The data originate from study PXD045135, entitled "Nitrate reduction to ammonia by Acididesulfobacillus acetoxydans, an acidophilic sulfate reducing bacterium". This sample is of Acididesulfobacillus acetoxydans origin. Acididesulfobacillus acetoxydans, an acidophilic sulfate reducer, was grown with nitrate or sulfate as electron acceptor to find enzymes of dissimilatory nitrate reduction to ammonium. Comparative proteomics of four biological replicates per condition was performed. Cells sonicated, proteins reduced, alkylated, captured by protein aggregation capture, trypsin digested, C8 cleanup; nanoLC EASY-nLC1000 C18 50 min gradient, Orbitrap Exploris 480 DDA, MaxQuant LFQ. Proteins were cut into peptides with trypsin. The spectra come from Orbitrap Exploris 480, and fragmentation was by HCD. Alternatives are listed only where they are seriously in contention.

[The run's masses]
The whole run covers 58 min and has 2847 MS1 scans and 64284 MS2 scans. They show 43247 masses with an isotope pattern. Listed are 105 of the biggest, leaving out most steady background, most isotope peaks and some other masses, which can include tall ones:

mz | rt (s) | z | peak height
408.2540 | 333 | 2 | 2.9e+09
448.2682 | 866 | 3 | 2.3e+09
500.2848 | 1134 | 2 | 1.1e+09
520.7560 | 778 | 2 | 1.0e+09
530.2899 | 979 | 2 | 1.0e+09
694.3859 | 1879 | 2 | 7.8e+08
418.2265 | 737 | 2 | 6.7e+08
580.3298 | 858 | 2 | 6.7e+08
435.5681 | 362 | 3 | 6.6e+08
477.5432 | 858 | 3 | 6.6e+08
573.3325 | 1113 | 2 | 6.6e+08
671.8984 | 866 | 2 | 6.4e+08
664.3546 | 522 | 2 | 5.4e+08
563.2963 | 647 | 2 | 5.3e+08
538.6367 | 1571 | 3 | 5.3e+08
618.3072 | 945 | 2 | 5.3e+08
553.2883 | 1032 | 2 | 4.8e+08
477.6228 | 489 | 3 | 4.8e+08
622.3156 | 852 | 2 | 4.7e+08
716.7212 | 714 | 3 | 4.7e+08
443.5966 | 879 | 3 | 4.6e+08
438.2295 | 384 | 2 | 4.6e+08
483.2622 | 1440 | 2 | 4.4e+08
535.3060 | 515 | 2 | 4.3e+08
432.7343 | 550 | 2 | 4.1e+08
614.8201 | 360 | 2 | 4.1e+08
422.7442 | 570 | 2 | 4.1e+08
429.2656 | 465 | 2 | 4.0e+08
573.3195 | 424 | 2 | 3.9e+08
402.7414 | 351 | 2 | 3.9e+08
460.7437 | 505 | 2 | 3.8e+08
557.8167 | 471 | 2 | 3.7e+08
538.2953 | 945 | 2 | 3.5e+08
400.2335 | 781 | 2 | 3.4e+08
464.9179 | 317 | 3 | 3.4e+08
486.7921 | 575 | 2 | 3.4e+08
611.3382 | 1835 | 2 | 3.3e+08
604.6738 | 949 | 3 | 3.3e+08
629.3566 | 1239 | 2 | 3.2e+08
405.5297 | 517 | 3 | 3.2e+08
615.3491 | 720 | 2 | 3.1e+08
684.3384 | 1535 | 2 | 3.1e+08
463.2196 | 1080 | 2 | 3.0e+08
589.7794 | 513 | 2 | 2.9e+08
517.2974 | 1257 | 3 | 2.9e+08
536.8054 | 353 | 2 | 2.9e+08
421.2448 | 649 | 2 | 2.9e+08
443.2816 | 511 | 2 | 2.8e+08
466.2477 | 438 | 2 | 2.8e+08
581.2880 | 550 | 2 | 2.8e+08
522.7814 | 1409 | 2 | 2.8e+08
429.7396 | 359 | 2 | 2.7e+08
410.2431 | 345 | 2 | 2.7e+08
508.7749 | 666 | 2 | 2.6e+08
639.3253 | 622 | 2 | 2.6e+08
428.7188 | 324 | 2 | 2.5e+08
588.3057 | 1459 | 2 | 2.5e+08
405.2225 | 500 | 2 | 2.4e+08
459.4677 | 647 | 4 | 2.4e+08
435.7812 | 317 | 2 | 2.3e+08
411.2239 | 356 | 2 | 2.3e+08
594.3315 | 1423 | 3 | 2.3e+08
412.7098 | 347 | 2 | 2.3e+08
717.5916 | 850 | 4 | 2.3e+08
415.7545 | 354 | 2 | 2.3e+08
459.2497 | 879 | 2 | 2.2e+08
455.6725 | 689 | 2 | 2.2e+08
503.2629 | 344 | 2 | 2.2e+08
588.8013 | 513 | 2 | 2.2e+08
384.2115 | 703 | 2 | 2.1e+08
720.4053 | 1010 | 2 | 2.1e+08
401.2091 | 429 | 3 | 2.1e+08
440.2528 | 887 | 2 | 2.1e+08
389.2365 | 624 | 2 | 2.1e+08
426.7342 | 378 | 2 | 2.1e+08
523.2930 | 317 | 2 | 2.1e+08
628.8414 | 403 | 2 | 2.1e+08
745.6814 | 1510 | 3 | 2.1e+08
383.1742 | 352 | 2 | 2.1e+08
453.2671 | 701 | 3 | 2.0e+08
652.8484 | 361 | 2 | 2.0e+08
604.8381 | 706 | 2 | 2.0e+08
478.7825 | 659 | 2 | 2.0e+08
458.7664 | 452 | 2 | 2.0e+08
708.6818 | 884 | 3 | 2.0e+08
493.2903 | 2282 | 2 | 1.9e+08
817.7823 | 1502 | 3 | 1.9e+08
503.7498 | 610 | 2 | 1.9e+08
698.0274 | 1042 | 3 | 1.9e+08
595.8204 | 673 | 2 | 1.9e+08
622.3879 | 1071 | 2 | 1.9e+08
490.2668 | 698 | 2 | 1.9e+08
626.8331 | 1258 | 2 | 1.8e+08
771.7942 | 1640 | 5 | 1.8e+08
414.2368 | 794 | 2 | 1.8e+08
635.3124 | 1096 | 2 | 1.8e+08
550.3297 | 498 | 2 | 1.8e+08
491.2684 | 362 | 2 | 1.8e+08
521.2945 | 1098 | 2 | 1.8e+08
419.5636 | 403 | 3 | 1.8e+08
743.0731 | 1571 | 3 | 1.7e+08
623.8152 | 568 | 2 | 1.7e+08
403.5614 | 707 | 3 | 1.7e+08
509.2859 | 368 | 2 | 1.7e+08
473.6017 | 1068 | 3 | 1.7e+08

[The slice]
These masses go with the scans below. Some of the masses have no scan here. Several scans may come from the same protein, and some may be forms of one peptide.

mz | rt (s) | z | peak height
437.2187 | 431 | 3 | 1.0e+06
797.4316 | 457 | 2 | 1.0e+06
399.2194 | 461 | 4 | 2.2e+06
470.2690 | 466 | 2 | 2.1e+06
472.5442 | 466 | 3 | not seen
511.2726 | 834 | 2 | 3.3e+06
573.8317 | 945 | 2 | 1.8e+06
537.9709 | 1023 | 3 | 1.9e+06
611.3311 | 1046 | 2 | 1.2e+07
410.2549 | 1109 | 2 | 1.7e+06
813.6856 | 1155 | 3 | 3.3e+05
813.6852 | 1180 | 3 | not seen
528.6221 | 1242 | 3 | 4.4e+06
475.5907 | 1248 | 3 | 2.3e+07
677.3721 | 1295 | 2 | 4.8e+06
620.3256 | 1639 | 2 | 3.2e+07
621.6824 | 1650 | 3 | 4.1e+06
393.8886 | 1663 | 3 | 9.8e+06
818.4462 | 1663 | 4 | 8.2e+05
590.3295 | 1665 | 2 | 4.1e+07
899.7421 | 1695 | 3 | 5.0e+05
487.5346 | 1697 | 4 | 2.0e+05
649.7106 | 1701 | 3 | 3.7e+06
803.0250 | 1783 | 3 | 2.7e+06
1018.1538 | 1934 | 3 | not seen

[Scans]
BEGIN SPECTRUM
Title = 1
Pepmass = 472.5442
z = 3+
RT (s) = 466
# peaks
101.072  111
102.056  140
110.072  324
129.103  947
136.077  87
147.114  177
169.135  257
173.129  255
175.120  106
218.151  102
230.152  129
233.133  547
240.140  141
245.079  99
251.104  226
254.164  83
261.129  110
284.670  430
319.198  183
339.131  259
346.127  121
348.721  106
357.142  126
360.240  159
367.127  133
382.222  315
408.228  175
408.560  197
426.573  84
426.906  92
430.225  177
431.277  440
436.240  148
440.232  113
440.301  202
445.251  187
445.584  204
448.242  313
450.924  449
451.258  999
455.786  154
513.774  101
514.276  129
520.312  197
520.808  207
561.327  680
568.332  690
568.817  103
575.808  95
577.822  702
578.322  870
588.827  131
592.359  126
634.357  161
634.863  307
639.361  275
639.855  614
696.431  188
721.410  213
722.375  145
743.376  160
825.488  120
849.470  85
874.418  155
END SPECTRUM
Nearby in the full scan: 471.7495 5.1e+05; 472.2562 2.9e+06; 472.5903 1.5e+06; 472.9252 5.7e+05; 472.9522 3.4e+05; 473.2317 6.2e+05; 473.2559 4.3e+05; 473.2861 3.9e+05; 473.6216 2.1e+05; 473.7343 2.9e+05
Possible peptides:
- DYDYHTTAHHR: 45%
Peak annotations: H immonium (110.072), Y immonium (136.077), y1 (175.120), a2 (251.104), y7++ (430.225), y6 (722.375)

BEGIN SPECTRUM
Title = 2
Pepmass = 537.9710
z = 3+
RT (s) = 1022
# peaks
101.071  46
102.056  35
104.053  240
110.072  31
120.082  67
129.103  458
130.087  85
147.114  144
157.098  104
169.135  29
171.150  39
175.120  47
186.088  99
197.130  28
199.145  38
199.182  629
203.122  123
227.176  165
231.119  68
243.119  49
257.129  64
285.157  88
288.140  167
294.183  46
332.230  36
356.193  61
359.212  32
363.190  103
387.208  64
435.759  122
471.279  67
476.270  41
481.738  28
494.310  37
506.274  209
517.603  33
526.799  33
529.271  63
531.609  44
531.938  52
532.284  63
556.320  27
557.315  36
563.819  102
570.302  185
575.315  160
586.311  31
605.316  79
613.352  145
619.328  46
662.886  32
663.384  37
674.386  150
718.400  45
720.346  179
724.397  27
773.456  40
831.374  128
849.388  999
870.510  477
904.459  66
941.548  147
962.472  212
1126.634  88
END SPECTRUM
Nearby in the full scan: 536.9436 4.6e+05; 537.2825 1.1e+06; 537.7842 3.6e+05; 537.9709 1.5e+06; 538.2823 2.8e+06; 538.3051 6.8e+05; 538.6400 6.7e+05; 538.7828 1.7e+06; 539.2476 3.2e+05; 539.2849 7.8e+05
Possible peptides:
- GVMVVGQAPVVGADGKK: 99%
Peak annotations: Q immonium (101.071), M immonium (104.053), a2 (129.103), y1-NH3 (130.087), y1 (147.114), b2 (157.098), int(PV-CO) (169.135), int(VV-CO) (171.150), int(GQ) (186.088), int(PV) (197.130), int(VV) (199.145), int(VM-CO) (203.122), int(VM) (231.119), int(VGQ) (285.157), b3 (288.140), y3 (332.230), int(VGQA) (356.193), a4 (359.212), b4 (387.208), y9++ (435.759), y10++ (471.279), y12++ (563.819), y6 (575.315), y13++ (613.352), y14++ (662.886), y14++ isotope (663.384), y7 (674.386), b16-H2O++ (724.397), y8 (773.456), y9 (870.510), y10 (941.548), y12 (1126.634)

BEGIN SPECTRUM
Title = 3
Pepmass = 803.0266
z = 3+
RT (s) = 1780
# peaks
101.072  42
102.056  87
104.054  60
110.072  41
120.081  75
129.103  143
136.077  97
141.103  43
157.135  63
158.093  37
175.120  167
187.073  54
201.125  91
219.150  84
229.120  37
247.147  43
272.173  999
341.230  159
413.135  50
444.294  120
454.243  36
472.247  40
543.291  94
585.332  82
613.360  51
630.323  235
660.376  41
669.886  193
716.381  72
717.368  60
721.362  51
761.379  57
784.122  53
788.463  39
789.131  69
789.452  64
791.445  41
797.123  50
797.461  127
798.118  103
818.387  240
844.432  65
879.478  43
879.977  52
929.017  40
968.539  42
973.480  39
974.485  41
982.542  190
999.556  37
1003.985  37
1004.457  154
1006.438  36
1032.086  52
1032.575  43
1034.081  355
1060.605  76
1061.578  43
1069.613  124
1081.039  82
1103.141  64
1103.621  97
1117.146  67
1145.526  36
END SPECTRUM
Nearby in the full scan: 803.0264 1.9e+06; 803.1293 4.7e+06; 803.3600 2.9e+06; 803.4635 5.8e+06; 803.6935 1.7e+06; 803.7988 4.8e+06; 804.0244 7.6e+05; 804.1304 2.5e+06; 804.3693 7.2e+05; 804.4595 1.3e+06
Possible peptides:
- DLKDLMQEGDEEGEGMSGVDPR: 99%
Peak annotations: Q immonium (101.072), E immonium (102.056), M immonium (104.054), y1-NH3 (158.093), y1 (175.120), a2 (201.125), b2 (229.120), y2 (272.173), b4 (472.247), y5 (543.291), b5 (585.332), y6 (630.323), b6 (716.381), y7 (761.379), y8 (818.387), b7 (844.432), b8 (973.480), b8 isotope (974.485), y10 (1004.457), b10 (1145.526)
Likely co-fragmented peptide: AIRPLVQAFGERPQALSEVGLR (3+, m/z 803.13): b3 (341.230), y4 (444.294), y6 (660.376), y10 (1069.613)

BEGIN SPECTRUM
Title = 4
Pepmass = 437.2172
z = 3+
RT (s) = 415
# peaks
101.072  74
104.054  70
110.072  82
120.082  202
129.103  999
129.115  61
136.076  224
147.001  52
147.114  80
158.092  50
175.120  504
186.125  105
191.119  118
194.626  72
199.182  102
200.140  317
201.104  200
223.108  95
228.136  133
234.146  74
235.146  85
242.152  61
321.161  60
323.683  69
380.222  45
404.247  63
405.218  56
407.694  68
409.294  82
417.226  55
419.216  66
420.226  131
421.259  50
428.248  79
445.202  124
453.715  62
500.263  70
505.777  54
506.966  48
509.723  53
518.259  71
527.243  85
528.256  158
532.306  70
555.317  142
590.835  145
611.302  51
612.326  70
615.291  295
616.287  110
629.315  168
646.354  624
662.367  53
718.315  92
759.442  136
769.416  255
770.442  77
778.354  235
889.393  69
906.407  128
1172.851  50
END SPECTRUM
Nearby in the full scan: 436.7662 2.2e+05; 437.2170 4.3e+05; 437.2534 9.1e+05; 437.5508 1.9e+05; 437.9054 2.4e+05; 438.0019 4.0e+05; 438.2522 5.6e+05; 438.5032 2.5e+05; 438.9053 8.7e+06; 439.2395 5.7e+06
Possible peptides:
- GKAFQYSSHER: 98%
Peak annotations: Q immonium (101.072), H immonium (110.072), F immonium (120.082), R immonium (129.115), Y immonium (136.076), y1-NH3 (158.092), y1 (175.120), b2 (186.125), y7-NH3++ (445.202), y7++ (453.715), y8++ (527.243), y4 (528.256), y5 (615.291), y6 (778.354), y7-NH3 (889.393), y7 (906.407)

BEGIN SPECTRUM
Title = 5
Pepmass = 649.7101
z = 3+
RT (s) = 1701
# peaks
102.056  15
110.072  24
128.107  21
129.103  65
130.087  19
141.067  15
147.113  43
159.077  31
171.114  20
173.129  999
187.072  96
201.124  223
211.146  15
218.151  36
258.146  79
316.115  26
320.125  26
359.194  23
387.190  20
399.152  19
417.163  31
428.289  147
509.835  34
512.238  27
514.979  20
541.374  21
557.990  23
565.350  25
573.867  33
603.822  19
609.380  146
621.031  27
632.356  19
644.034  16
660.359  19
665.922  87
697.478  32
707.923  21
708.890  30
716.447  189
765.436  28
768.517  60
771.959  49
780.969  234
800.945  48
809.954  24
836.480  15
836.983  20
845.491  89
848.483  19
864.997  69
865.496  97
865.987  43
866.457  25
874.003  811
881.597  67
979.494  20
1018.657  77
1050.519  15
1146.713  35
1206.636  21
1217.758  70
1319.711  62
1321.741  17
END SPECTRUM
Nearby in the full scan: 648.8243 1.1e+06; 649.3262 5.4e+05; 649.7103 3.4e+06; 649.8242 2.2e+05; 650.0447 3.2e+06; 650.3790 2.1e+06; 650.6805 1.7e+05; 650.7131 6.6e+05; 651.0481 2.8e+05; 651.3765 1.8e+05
Possible peptides:
- SLGEETIAQHLARIPLAK: 99%
Peak annotations: E immonium (102.056), H immonium (110.072), y1-H2O (129.103), y1-NH3 (130.087), y1 (147.113), int(GE-CO) (159.077), int(LG) (171.114), a2 (173.129), int(GE) (187.072), b2 (201.124), int(IP) (211.146), y2 (218.151), b3 (258.146), int(GEE) (316.115), a4 (359.194), b4 (387.190), int(GEET) (417.163), y4 (428.289), y9++ (509.835), y5 (541.374), y10-NH3++ (565.350), y10++ (573.867), y11++ (609.380), precursor-NH3+++ (644.034), y12++ (665.922), y6 (697.478), y13++ (716.447), y7 (768.517), y14-H2O++ (771.959), y14++ (780.969), y15-H2O++ (836.480), y15-NH3++ (836.983), y15++ (845.491), y16-H2O++ (864.997), b16++ (865.496), y16++ (874.003), y8 (881.597), y9 (1018.657), y10 (1146.713), y11 (1217.758)

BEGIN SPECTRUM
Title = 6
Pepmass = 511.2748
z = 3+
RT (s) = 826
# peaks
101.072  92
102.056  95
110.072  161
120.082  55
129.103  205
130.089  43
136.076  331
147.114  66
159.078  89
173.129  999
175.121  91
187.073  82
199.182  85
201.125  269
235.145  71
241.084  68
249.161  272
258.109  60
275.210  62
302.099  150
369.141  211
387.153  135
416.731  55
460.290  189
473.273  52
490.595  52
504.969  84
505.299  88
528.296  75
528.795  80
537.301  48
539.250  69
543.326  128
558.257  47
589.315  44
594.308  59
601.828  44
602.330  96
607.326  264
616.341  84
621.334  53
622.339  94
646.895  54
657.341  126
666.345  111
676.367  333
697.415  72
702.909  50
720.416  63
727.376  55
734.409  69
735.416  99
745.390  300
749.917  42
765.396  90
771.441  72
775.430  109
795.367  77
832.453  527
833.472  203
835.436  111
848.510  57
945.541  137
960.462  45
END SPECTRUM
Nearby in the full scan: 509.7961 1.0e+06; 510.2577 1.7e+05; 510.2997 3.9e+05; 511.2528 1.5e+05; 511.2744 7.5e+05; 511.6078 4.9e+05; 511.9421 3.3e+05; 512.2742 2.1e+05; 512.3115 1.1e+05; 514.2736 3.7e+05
Possible peptides:
- SIEEQIGVSENAKK: 99%
Peak annotations: Q immonium (101.072), E immonium (102.056), y1-H2O (129.103), y1-NH3 (130.089), y1 (147.114), a2 (173.129), b2 (201.125), int(EQ) (258.109), y2 (275.210), int(EEQ-H2O) (369.141), int(EEQ) (387.153), y8++ (416.731), y4 (460.290), y9++ (473.273), y10-H2O++ (528.296), y10-NH3++ (528.795), y10++ (537.301), y11++ (601.828), y12-H2O++ (657.341), y12++ (666.345), y6 (676.367), y7 (775.430), y8 (832.453), y9 (945.541)

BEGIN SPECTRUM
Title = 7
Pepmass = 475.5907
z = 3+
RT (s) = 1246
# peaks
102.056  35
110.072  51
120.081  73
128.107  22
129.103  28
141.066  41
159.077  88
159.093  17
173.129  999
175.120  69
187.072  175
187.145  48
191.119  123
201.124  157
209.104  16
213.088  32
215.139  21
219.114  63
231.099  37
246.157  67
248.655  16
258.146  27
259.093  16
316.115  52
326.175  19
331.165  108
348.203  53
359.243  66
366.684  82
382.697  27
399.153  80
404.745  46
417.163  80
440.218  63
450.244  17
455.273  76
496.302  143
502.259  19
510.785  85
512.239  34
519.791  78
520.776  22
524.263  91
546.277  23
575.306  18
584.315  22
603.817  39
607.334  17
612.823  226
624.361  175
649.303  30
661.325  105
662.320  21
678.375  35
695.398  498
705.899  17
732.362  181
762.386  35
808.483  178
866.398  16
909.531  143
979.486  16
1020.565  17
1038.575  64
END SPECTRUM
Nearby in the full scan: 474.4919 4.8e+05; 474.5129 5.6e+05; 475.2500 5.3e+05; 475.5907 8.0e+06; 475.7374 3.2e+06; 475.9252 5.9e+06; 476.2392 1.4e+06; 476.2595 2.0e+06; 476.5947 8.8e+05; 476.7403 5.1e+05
Relative to scan 5, the neutral mass is about 522.36 Da lighter. The peaks in common include that scan's b2 and b3. Moved by the same mass, divided by the ion's charge: that scan's y6 to 175.120 (y1 here), y7 to 246.157 (y2 here), y8 to 359.243 (y3 here), y9 to 496.302 (y4 here), y9++ to 248.655 (y4++ here).
Possible peptides:
- SLGEETIAQHLAR: 99%
Peak annotations: E immonium (102.056), H immonium (110.072), int(GE-CO) (159.077), a2 (173.129), y1 (175.120), int(GE) (187.072), int(TI-CO) (187.145), b2 (201.124), int(ET-H2O) (213.088), int(TI) (215.139), int(ET) (231.099), y2 (246.157), y4++ (248.655), b3 (258.146), int(EE) (259.093), int(GEE) (316.115), y6++ (348.203), y3 (359.243), y7++ (404.745), int(GEET) (417.163), y8++ (455.273), y4 (496.302), y9-H2O++ (510.785), y9++ (519.791), y10-H2O++ (575.306), y10++ (584.315), y11-H2O++ (603.817), y5-NH3 (607.334), y11++ (612.823), y5 (624.361), y6-NH3 (678.375), y6 (695.398), y7 (808.483), y8 (909.531), y9-H2O (1020.565), y9 (1038.575)

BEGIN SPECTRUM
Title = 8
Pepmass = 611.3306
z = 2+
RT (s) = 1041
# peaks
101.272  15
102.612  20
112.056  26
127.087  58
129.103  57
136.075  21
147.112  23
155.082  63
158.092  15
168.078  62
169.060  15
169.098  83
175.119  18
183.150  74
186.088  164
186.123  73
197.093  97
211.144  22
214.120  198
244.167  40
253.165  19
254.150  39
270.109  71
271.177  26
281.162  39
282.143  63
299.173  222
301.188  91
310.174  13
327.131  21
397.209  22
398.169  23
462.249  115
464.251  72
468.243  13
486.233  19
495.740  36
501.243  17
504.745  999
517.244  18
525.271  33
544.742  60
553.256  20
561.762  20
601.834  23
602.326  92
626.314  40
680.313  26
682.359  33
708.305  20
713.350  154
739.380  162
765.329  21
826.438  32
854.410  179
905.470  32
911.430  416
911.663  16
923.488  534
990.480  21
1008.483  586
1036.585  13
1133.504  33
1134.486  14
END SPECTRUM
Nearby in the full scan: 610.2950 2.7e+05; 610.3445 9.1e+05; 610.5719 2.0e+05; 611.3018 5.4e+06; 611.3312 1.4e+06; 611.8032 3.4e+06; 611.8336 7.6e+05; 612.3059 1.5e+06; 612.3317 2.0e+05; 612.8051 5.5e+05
Possible peptides:
- QGIPISTGASYK: 99%
Peak annotations: y1-H2O (129.103), Y immonium (136.075), y1 (147.112), a2 (158.092), b2-H2O (168.078), b2-NH3 (169.060), b2 (186.088), a3 (271.177), b3-H2O (281.162), b3-NH3 (282.143), b3 (299.173), y2 (310.174), y3 (397.209), y9++ (462.249), y4 (468.243), y5 (525.271), precursor-H2O++ (602.326), y6 (626.314), y7 (713.350), y8 (826.438), y9-H2O (905.470), y9 (923.488), y10 (1036.585)
Likely co-fragmented peptide: VNPGDGAFYGPK (2+, m/z 611.31): b2 (214.120), y2 (244.167), y3 (301.188), y4 (464.251), y6 (682.359), y7 (739.380), y8 (854.410), y9 (911.430), y10 (1008.483)

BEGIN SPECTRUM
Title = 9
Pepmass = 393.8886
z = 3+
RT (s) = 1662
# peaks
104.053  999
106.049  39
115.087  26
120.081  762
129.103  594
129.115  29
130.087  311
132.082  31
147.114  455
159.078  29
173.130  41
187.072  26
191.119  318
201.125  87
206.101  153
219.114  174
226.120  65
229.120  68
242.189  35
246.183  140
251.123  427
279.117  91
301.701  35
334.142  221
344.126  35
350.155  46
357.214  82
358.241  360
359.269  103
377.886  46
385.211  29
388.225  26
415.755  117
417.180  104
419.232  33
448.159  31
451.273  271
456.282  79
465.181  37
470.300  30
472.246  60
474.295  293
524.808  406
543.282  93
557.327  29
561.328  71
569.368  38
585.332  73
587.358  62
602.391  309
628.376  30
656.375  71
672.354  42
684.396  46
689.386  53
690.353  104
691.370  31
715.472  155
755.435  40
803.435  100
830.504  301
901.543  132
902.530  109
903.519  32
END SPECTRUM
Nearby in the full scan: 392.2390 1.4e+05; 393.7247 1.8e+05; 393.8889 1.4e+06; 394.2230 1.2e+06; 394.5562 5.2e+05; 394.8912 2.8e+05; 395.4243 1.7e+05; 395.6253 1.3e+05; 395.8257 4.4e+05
Possible peptides:
- MFADLKDIVK: 99%
Peak annotations: M immonium (104.053), F immonium (120.081), y1-H2O (129.103), y1-NH3 (130.087), y1 (147.114), int(AD-CO) (159.078), int(AD) (187.072), int(FA-CO) (191.119), int(DL-CO) (201.125), int(FA) (219.114), int(DL) (229.120), int(LK) (242.189), y2 (246.183), a2 (251.123), b2 (279.117), y5++ (301.701), int(FAD) (334.142), b3 (350.155), int(DLK) (357.214), y6++ (358.241), y3 (359.269), y7++ (415.755), y8++ (451.273), y4-H2O (456.282), b4 (465.181), int(LKDI) (470.300), int(DLKD) (472.246), y4 (474.295), y9++ (524.808), y5 (602.391), y6 (715.472), y7 (830.504), y8 (901.543)

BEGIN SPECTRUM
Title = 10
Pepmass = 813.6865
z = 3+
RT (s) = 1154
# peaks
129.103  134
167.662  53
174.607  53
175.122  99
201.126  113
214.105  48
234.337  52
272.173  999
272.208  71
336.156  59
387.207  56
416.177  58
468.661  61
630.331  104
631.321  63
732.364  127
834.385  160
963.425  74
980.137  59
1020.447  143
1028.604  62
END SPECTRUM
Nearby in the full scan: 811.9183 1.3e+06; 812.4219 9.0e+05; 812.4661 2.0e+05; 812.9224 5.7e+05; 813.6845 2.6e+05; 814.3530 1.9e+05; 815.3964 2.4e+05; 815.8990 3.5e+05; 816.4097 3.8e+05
Possible peptides:
- DLKDLM(+15.99)QEGDEEGEGM(+15.99)SGVDPR: 90%
Peak annotations: y1 (175.122), a2 (201.126), y2 (272.173), b6 (732.364), y8 (834.385), y9 (963.425), y10 (1020.447)

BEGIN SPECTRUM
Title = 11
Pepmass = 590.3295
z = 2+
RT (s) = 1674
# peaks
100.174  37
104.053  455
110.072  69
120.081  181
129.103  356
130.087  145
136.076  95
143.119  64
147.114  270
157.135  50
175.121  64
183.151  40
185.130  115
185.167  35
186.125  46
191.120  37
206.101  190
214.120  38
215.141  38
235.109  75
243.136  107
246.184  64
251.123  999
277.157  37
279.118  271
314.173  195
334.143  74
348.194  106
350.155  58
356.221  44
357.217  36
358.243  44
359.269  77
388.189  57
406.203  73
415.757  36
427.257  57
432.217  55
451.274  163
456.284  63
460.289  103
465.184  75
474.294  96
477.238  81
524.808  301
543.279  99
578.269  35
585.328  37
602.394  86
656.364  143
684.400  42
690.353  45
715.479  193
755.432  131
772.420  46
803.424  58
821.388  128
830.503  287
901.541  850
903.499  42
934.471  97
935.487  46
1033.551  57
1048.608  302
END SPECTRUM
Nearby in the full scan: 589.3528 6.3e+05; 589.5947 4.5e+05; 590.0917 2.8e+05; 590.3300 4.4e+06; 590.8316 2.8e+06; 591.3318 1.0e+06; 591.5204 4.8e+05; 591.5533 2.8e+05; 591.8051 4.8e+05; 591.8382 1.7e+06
The same neutral mass as scan 9, at another charge and at about the same time. Shared peaks include that scan's y5, y6, y6++, y7, y7++, y8, y8++ and y9++.
Possible peptides:
- MFADLKDIVK: 99%
Peak annotations: M immonium (104.053), F immonium (120.081), y1-H2O (129.103), y1-NH3 (130.087), y1 (147.114), y2 (246.184), a2 (251.123), b2 (279.118), int(FAD) (334.143), b3 (350.155), int(DLK) (357.217), y6++ (358.243), y3 (359.269), y7++ (415.757), y8++ (451.274), y4-H2O (456.284), b4 (465.184), y4 (474.294), y9++ (524.808), b5 (578.269), y5 (602.394), y6 (715.479), b7 (821.388), y7 (830.503), y8 (901.541), b8 (934.471), b9 (1033.551), y9 (1048.608)

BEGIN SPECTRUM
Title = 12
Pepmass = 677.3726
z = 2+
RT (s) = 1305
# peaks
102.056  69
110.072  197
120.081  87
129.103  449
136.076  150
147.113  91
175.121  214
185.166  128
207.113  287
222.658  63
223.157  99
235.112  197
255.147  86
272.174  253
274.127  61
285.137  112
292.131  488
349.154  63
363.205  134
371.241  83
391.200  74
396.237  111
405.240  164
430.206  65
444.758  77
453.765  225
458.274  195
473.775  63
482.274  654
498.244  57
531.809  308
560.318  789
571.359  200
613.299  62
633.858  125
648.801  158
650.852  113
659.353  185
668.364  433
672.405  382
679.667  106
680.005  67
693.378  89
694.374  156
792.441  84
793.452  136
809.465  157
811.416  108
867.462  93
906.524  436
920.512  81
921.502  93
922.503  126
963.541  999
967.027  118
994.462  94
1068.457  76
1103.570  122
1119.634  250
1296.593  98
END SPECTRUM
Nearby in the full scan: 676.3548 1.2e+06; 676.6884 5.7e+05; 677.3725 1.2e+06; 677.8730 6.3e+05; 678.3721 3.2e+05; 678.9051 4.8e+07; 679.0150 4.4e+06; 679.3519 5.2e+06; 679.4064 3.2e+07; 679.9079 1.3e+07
Possible peptides:
- SFGVGPHTLSVPR: 99%
Peak annotations: H immonium (110.072), F immonium (120.081), y1 (175.121), a2 (207.113), b2 (235.112), y2-NH3 (255.147), y2 (272.174), b3 (292.131), a4 (363.205), y3 (371.241), b4 (391.200), y7-H2O++ (396.237), y7++ (405.240), b5-H2O (430.206), y8-H2O++ (444.758), y8++ (453.765), y4 (458.274), y9++ (482.274), y10++ (531.809), y11++ (560.318), y5 (571.359), y12++ (633.858), precursor-H2O++ (668.364), y6 (672.405), y7-NH3 (792.441), y7 (809.465), y8 (906.524), y9 (963.541), y11 (1119.634)

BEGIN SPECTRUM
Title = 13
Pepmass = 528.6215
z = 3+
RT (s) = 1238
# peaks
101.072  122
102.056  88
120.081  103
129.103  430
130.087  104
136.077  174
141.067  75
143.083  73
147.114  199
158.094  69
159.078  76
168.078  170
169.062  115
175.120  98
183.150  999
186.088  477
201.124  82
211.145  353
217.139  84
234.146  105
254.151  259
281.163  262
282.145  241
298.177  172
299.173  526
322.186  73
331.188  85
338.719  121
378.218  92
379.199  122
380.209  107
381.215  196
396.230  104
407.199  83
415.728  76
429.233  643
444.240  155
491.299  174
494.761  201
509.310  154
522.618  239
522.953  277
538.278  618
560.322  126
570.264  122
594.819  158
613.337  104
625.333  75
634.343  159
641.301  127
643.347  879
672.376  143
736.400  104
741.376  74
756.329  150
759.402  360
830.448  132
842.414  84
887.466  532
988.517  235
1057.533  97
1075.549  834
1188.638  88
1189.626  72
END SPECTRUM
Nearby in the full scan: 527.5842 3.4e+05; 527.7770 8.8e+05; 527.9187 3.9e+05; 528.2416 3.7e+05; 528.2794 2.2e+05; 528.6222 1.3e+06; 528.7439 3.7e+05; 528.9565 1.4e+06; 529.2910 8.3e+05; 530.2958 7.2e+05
Relative to scan 8, the neutral mass is about 362.20 Da heavier. Shared peaks include scan 8's b2, b3 and y1. Moved by the same mass: that scan's y2 to 672.376 (y5 here), y3 to 759.402 (y6 here), y4 to 830.448 (y7 here), y5 to 887.466 (y8 here), y6 to 988.517 (y9 here).
Possible peptides:
- QGIPISTGASYKFSK: 99%
Peak annotations: a1 (101.072), F immonium (120.081), y1-H2O (129.103), y1-NH3 (130.087), Y immonium (136.077), int(TG-H2O) (141.067), y1 (147.114), a2 (158.094), int(TG) (159.078), b2-H2O (168.078), b2-NH3 (169.062), int(IP-CO) (183.150), b2 (186.088), int(IS) (201.124), int(IP) (211.145), y2 (234.146), b3-H2O (281.163), b3-NH3 (282.145), int(PIS) (298.177), b3 (299.173), b4-H2O (378.218), b4-NH3 (379.199), y6++ (380.209), y3 (381.215), b4 (396.230), y7++ (415.728), y12+++ (429.233), y8++ (444.240), b5-H2O (491.299), y9++ (494.761), b5 (509.310), precursor-H2O+++ (522.618), precursor-NH3+++ (522.953), y10++ (538.278), y11++ (594.819), y12-H2O++ (634.343), y12++ (643.347), y5 (672.376), b8-H2O (736.400), y6 (759.402), y7 (830.448), y8 (887.466), y9 (988.517), b11-H2O (1057.533), b11 (1075.549), y11 (1188.638)

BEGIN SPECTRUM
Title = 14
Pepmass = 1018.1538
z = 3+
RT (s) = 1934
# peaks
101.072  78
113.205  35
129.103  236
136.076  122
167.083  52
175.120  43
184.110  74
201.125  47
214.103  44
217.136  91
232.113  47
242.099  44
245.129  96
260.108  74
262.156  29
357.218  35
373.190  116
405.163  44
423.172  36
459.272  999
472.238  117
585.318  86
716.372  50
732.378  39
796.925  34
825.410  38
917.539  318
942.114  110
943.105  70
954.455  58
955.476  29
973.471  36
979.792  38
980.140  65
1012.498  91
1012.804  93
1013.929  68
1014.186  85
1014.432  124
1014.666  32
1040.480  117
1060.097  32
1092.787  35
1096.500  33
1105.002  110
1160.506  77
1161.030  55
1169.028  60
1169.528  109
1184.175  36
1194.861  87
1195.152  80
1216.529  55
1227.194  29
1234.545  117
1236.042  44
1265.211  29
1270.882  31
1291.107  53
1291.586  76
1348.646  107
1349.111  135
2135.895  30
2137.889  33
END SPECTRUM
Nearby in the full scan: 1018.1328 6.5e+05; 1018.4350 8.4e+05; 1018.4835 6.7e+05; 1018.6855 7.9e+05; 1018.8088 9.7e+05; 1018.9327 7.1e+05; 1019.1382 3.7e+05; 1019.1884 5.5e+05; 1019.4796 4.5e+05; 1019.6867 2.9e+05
Relative to scan 3, the neutral mass is about 645.38 Da heavier. Recurring here: scan 3's b4, b5, b6, b8 and y1. Shifted by that mass: scan 3's y2 to 917.539 (y7 here).
Possible peptides:
- DLKDLMQEGDEEGEGMSGVDPRYVINR: 90%
Peak annotations: Q immonium (101.072), Y immonium (136.076), y1 (175.120), a2 (201.125), int(MQ-CO) (232.113), int(MQ) (260.108), b3 (357.218), int(LMQ) (373.190), y7++ (459.272), b4 (472.238), b5 (585.318), b6 (716.372), y13++ (732.378), y15++ (825.410), y7 (917.539), y17++ (954.455), b8-H2O (955.476), b8 (973.471), b9-H2O (1012.498), y19++ (1040.480), y20-NH3++ (1096.500), y20++ (1105.002), y21-NH3++ (1160.506), y21++ (1169.028), y21++ isotope (1169.528), y22++ (1234.545), y23++ (1291.107), b20 (2135.895)

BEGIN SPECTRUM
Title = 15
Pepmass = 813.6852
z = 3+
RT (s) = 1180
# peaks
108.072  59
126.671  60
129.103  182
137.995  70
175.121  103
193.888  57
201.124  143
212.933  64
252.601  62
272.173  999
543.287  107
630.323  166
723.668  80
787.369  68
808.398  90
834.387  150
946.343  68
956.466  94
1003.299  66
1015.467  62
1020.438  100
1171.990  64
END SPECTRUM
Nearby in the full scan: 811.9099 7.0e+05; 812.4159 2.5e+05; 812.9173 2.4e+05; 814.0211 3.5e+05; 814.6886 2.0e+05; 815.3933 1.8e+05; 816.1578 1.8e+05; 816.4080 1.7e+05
The same precursor as scan 10 and at about the same time. Recurring here: scan 10's y1, y2, y8 and y10.
Possible peptides:
- DLKDLM(+15.99)QEGDEEGEGM(+15.99)SGVDPR: 90%
Peak annotations: y1 (175.121), a2 (201.124), y2 (272.173), y5 (543.287), y6 (630.323), y8 (834.387), y10 (1020.438)

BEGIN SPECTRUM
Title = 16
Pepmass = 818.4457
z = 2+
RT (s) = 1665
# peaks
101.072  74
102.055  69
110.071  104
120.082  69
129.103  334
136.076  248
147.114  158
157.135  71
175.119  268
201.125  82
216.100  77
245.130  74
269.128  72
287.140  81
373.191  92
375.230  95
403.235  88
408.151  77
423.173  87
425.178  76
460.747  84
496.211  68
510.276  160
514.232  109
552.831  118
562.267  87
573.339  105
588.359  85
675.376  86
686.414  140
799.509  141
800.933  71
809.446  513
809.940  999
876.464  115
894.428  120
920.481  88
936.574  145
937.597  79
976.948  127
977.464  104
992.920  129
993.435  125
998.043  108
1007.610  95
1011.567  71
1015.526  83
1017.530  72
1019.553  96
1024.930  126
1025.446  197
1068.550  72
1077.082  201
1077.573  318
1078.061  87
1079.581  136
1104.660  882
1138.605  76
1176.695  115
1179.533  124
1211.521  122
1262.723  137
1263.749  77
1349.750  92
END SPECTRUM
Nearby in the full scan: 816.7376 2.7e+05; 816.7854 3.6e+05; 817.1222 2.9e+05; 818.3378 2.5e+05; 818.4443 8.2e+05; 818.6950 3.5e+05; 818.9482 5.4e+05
Possible peptides:
- QSASSAPAHLLAVIDR: 99%
Peak annotations: a1 (101.072), H immonium (110.071), y1 (175.119), b2 (216.100), b3-H2O (269.128), b3 (287.140), y3 (403.235), b6-H2O (514.232), y10++ (552.831), y5 (573.339), y11++ (588.359), y13++ (675.376), y6 (686.414), y7 (799.509), precursor-H2O++ (809.446), precursor-NH3++ (809.940), y8 (936.574), y9 (1007.610), y10 (1104.660), y12 (1262.723), y13 (1349.750)

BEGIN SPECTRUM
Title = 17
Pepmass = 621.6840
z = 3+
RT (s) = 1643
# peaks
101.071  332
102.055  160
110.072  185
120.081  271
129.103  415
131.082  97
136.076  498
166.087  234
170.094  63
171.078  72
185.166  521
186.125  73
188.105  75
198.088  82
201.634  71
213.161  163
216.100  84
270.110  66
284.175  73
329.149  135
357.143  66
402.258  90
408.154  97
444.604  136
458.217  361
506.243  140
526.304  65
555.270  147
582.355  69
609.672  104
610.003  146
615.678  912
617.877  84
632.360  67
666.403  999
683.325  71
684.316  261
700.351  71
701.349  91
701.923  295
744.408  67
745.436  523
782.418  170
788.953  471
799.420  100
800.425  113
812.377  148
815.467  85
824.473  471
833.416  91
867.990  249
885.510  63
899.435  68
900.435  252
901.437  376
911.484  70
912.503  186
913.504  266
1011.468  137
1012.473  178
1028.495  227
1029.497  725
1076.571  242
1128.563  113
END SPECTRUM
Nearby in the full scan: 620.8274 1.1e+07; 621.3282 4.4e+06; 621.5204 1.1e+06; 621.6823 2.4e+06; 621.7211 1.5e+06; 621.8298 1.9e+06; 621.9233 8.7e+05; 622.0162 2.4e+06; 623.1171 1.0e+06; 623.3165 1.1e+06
Relative to scan 16, this peptide measures about 227.15 Da heavier. Shared peaks include scan 16's b2. Shifted by that mass, divided by the ion's charge: scan 16's y10++ to 666.403 (y12++ here), y11++ to 701.923 (y13++ here), y13++ to 788.953 (y15++ here).
Possible peptides:
- QSASSAPAHLLAVIDRAR: 99%
Peak annotations: a1 (101.071), H immonium (110.072), a2 (188.105), b2-H2O (198.088), y3++ (201.634), b2 (216.100), b3-NH3 (270.110), b4-NH3 (357.143), y3 (402.258), y15+++ (526.304), y10++ (582.355), precursor-H2O+++ (615.678), y11++ (617.877), y12++ (666.403), y13++ (701.923), y14++ (745.436), y15++ (788.953), y16-H2O++ (815.467), y16++ (824.473), y17++ (867.990)
Likely co-fragmented peptide: RWDPEQVEEEKIPALGTKYYSADIHK (5+, m/z 621.32): y2 (284.175), b3 (458.217), b4 (555.270), b5 (684.316), b6 (812.377), y7 (833.416)

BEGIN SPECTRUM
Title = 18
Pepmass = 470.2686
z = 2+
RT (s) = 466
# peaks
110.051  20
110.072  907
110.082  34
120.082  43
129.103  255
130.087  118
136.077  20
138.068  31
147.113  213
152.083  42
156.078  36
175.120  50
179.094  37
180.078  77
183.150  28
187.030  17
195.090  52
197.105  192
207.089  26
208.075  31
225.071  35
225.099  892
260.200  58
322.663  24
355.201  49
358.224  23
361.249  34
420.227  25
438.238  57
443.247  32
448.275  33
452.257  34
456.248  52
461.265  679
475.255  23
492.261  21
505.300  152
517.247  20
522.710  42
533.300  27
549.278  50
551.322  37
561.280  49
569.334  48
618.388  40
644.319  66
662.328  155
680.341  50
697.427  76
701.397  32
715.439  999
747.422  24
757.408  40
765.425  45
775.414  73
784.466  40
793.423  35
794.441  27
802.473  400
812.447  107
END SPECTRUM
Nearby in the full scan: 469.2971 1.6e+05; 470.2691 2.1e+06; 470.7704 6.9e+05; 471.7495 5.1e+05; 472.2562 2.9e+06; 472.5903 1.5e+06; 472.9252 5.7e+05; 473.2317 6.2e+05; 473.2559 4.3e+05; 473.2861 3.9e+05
Possible peptides:
- HSPIGSTLK: 99%
Peak annotations: H immonium (110.072), y1-H2O (129.103), y1-NH3 (130.087), y1 (147.113), a2 (197.105), b2-H2O (207.089), b2 (225.099), y2 (260.200), int(SPIG) (355.201), y7++ (358.224), y3 (361.249), y4 (448.275), int(PIGST) (456.248), precursor-H2O++ (461.265), b5 (492.261), y5 (505.300), b6-H2O (561.280), int(PIGSTL) (569.334), y6 (618.388), b7-H2O (662.328), b7 (680.341), y7-H2O (697.427), y7 (715.439), b8-H2O (775.414), y8-H2O (784.466), b8 (793.423), y8 (802.473)

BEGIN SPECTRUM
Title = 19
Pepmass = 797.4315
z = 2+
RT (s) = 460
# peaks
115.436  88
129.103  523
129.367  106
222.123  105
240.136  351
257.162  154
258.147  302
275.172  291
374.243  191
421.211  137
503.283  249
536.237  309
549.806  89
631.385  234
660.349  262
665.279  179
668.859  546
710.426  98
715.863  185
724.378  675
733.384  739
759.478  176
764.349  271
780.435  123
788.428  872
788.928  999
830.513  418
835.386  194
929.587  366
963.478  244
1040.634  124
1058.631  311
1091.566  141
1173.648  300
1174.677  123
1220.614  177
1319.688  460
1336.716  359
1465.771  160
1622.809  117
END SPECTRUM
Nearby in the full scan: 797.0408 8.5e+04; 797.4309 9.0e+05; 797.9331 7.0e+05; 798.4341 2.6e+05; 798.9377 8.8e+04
Possible peptides:
- KEYDEVAKKEVQK: 99%
Peak annotations: y1-H2O (129.103), b2-H2O (240.136), y2-H2O (257.162), b2 (258.147), y2 (275.172), y3 (374.243), b3 (421.211), y4 (503.283), b4 (536.237), y5 (631.385), b11++ (660.349), b5 (665.279), y11++ (668.859), b12-NH3++ (715.863), b12++ (724.378), y12++ (733.384), y6 (759.478), b6 (764.349), precursor-H2O++ (788.428), precursor-NH3++ (788.928), y7 (830.513), b7 (835.386), y8 (929.587), b8 (963.478), y9 (1058.631), b9 (1091.566), y10 (1173.648), b10 (1220.614), b11 (1319.688), y11 (1336.716), y12 (1465.771)

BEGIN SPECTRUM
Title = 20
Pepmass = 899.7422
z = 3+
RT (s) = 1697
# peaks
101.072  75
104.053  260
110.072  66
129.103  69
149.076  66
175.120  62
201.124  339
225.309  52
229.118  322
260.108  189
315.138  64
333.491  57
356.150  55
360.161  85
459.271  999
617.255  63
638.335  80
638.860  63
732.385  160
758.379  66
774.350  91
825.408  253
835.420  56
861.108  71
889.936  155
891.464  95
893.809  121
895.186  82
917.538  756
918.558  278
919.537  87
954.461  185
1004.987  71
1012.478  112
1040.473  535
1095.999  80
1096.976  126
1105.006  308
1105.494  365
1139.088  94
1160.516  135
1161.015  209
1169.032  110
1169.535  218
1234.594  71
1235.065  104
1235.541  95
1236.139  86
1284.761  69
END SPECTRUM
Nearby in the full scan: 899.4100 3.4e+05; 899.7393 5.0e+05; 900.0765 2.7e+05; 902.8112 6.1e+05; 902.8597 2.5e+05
Possible peptides:
- DLMQEGDEEGEGMSGVDPRYVINR picked at isotope +1: 90%
Peak annotations: Q immonium (101.072), M immonium (104.053), y1 (175.120), a2 (201.124), b2 (229.118), int(MQ) (260.108), b3 (360.161), y7++ (459.271), b5 (617.255), y11++ (638.335), y13++ (732.385), y15++ (825.408), y16++ (889.936), y7 (917.538), y17++ (954.461), y19++ (1040.473), y20-H2O++ (1095.999), y20++ (1105.006), y21-NH3++ (1160.516), y21-NH3++ isotope (1161.015), y21++ (1169.032), y21++ isotope (1169.535)

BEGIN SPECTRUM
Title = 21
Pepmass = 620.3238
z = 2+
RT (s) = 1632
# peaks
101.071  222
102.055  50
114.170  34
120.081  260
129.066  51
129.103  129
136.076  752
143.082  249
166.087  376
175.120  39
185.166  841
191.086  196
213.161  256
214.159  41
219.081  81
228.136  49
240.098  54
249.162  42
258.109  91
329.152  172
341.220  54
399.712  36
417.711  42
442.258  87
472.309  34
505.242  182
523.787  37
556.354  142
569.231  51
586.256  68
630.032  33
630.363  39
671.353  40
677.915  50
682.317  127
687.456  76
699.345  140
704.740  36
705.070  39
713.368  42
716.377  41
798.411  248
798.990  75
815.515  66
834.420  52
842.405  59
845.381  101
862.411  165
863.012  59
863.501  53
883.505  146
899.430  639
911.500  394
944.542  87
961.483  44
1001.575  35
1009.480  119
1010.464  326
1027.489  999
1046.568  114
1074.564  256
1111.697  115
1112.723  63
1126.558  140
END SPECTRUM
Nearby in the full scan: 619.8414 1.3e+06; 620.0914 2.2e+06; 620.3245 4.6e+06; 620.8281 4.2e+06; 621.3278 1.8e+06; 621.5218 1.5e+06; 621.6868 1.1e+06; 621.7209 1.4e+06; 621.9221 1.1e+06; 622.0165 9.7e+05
Possible peptides:
- LVQGERDLYF: 99%
Peak annotations: Q immonium (101.071), E immonium (102.055), F immonium (120.081), Y immonium (136.076), y1 (166.087), a2 (185.166), b2 (213.161), int(VQ) (228.136), y2 (329.152), b3 (341.220), b7++ (399.712), y8-H2O++ (505.242), y5 (713.368), b7 (798.411), y6 (842.405), a8 (883.505), y7 (899.430), b8 (911.500), y8-H2O (1009.480), y8-NH3 (1010.464), y8 (1027.489), a9 (1046.568), b9 (1074.564), y9 (1126.558)

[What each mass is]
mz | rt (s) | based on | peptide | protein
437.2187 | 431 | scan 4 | GKAFQYSSHER | PrkA serine protein kinase C-terminal domain (A0A8S0XBH5)
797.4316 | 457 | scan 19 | KEYDEVAKKEVQK | PrkA serine protein kinase C-terminal domain (A0A8S0XBH5)
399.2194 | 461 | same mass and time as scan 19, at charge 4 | KEYDEVAKKEVQK | PrkA serine protein kinase C-terminal domain (A0A8S0XBH5)
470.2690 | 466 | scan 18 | HSPIGSTLK | PAPS reductase/FAD synthetase protein (A0A8S0Y4L5)
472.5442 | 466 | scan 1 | DYDYHTTAHHR (only a guess) | 2-iminoacetate synthase (A0A8S0WLT5), if the peptide is right
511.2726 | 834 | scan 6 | SIEEQIGVSENAKK | PrkA serine protein kinase C-terminal domain (A0A8S0XBH5)
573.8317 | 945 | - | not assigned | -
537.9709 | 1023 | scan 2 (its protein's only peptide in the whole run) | GVMVVGQAPVVGADGKK | Stage IV sporulation protein B (A0A8S0XC70) (rests on one peptide)
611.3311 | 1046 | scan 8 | QGIPISTGASYK | PAPS reductase/FAD synthetase protein (A0A8S0Y4L5)
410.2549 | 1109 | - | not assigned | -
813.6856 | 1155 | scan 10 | DLKDLM(+15.99)QEGDEEGEGM(+15.99)SGVDPR | PrkA serine protein kinase C-terminal domain (A0A8S0XBH5)
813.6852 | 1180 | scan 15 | DLKDLM(+15.99)QEGDEEGEGM(+15.99)SGVDPR | PrkA serine protein kinase C-terminal domain (A0A8S0XBH5)
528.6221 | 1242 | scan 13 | QGIPISTGASYKFSK | PAPS reductase/FAD synthetase protein (A0A8S0Y4L5)
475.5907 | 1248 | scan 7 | SLGEETIAQHLAR | 2-iminoacetate synthase (A0A8S0WLT5)
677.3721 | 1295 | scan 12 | SFGVGPHTLSVPR | 2-iminoacetate synthase (A0A8S0WLT5)
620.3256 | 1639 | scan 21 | LVQGERDLYF | 2-iminoacetate synthase (A0A8S0WLT5)
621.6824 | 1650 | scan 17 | QSASSAPAHLLAVIDRAR | 2-iminoacetate synthase (A0A8S0WLT5)
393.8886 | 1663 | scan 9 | MFADLKDIVK | PrkA serine protein kinase C-terminal domain (A0A8S0XBH5)
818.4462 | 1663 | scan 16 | QSASSAPAHLLAVIDR | 2-iminoacetate synthase (A0A8S0WLT5)
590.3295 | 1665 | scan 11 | MFADLKDIVK | PrkA serine protein kinase C-terminal domain (A0A8S0XBH5)
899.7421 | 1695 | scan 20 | DLMQEGDEEGEGMSGVDPRYVINR picked at isotope +1 | PrkA serine protein kinase C-terminal domain (A0A8S0XBH5)
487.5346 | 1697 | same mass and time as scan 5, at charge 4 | SLGEETIAQHLARIPLAK | 2-iminoacetate synthase (A0A8S0WLT5)
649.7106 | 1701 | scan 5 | SLGEETIAQHLARIPLAK | 2-iminoacetate synthase (A0A8S0WLT5)
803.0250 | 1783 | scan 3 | DLKDLMQEGDEEGEGMSGVDPR | PrkA serine protein kinase C-terminal domain (A0A8S0XBH5)
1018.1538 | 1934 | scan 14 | DLKDLMQEGDEEGEGMSGVDPRYVINR | PrkA serine protein kinase C-terminal domain (A0A8S0XBH5)

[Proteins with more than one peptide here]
- Scans 3, 4, 6, 9, 10, 11, 14, 15, 19 and 20: 7 peptides of PrkA serine protein kinase C-terminal domain (DEACI_1900, A0A8S0XBH5). These scans cover residues 393-419, 468-480, 528-541, 558-568 and 577-586 of its 633 residues.
- Scans 5, 7, 12, 16, 17 and 21: 6 peptides of 2-iminoacetate synthase (DEACI_0836, A0A8S0WLT5). These scans cover residues 66-83, 305-317, 475-492 and 504-513 of its 513 residues. Scan 1 may belong here too.
- Scans 8, 13 and 18: 3 peptides of PAPS reductase/FAD synthetase protein (DEACI_0021, A0A8S0Y4L5). These scans cover residues 654-677 of its 777 residues.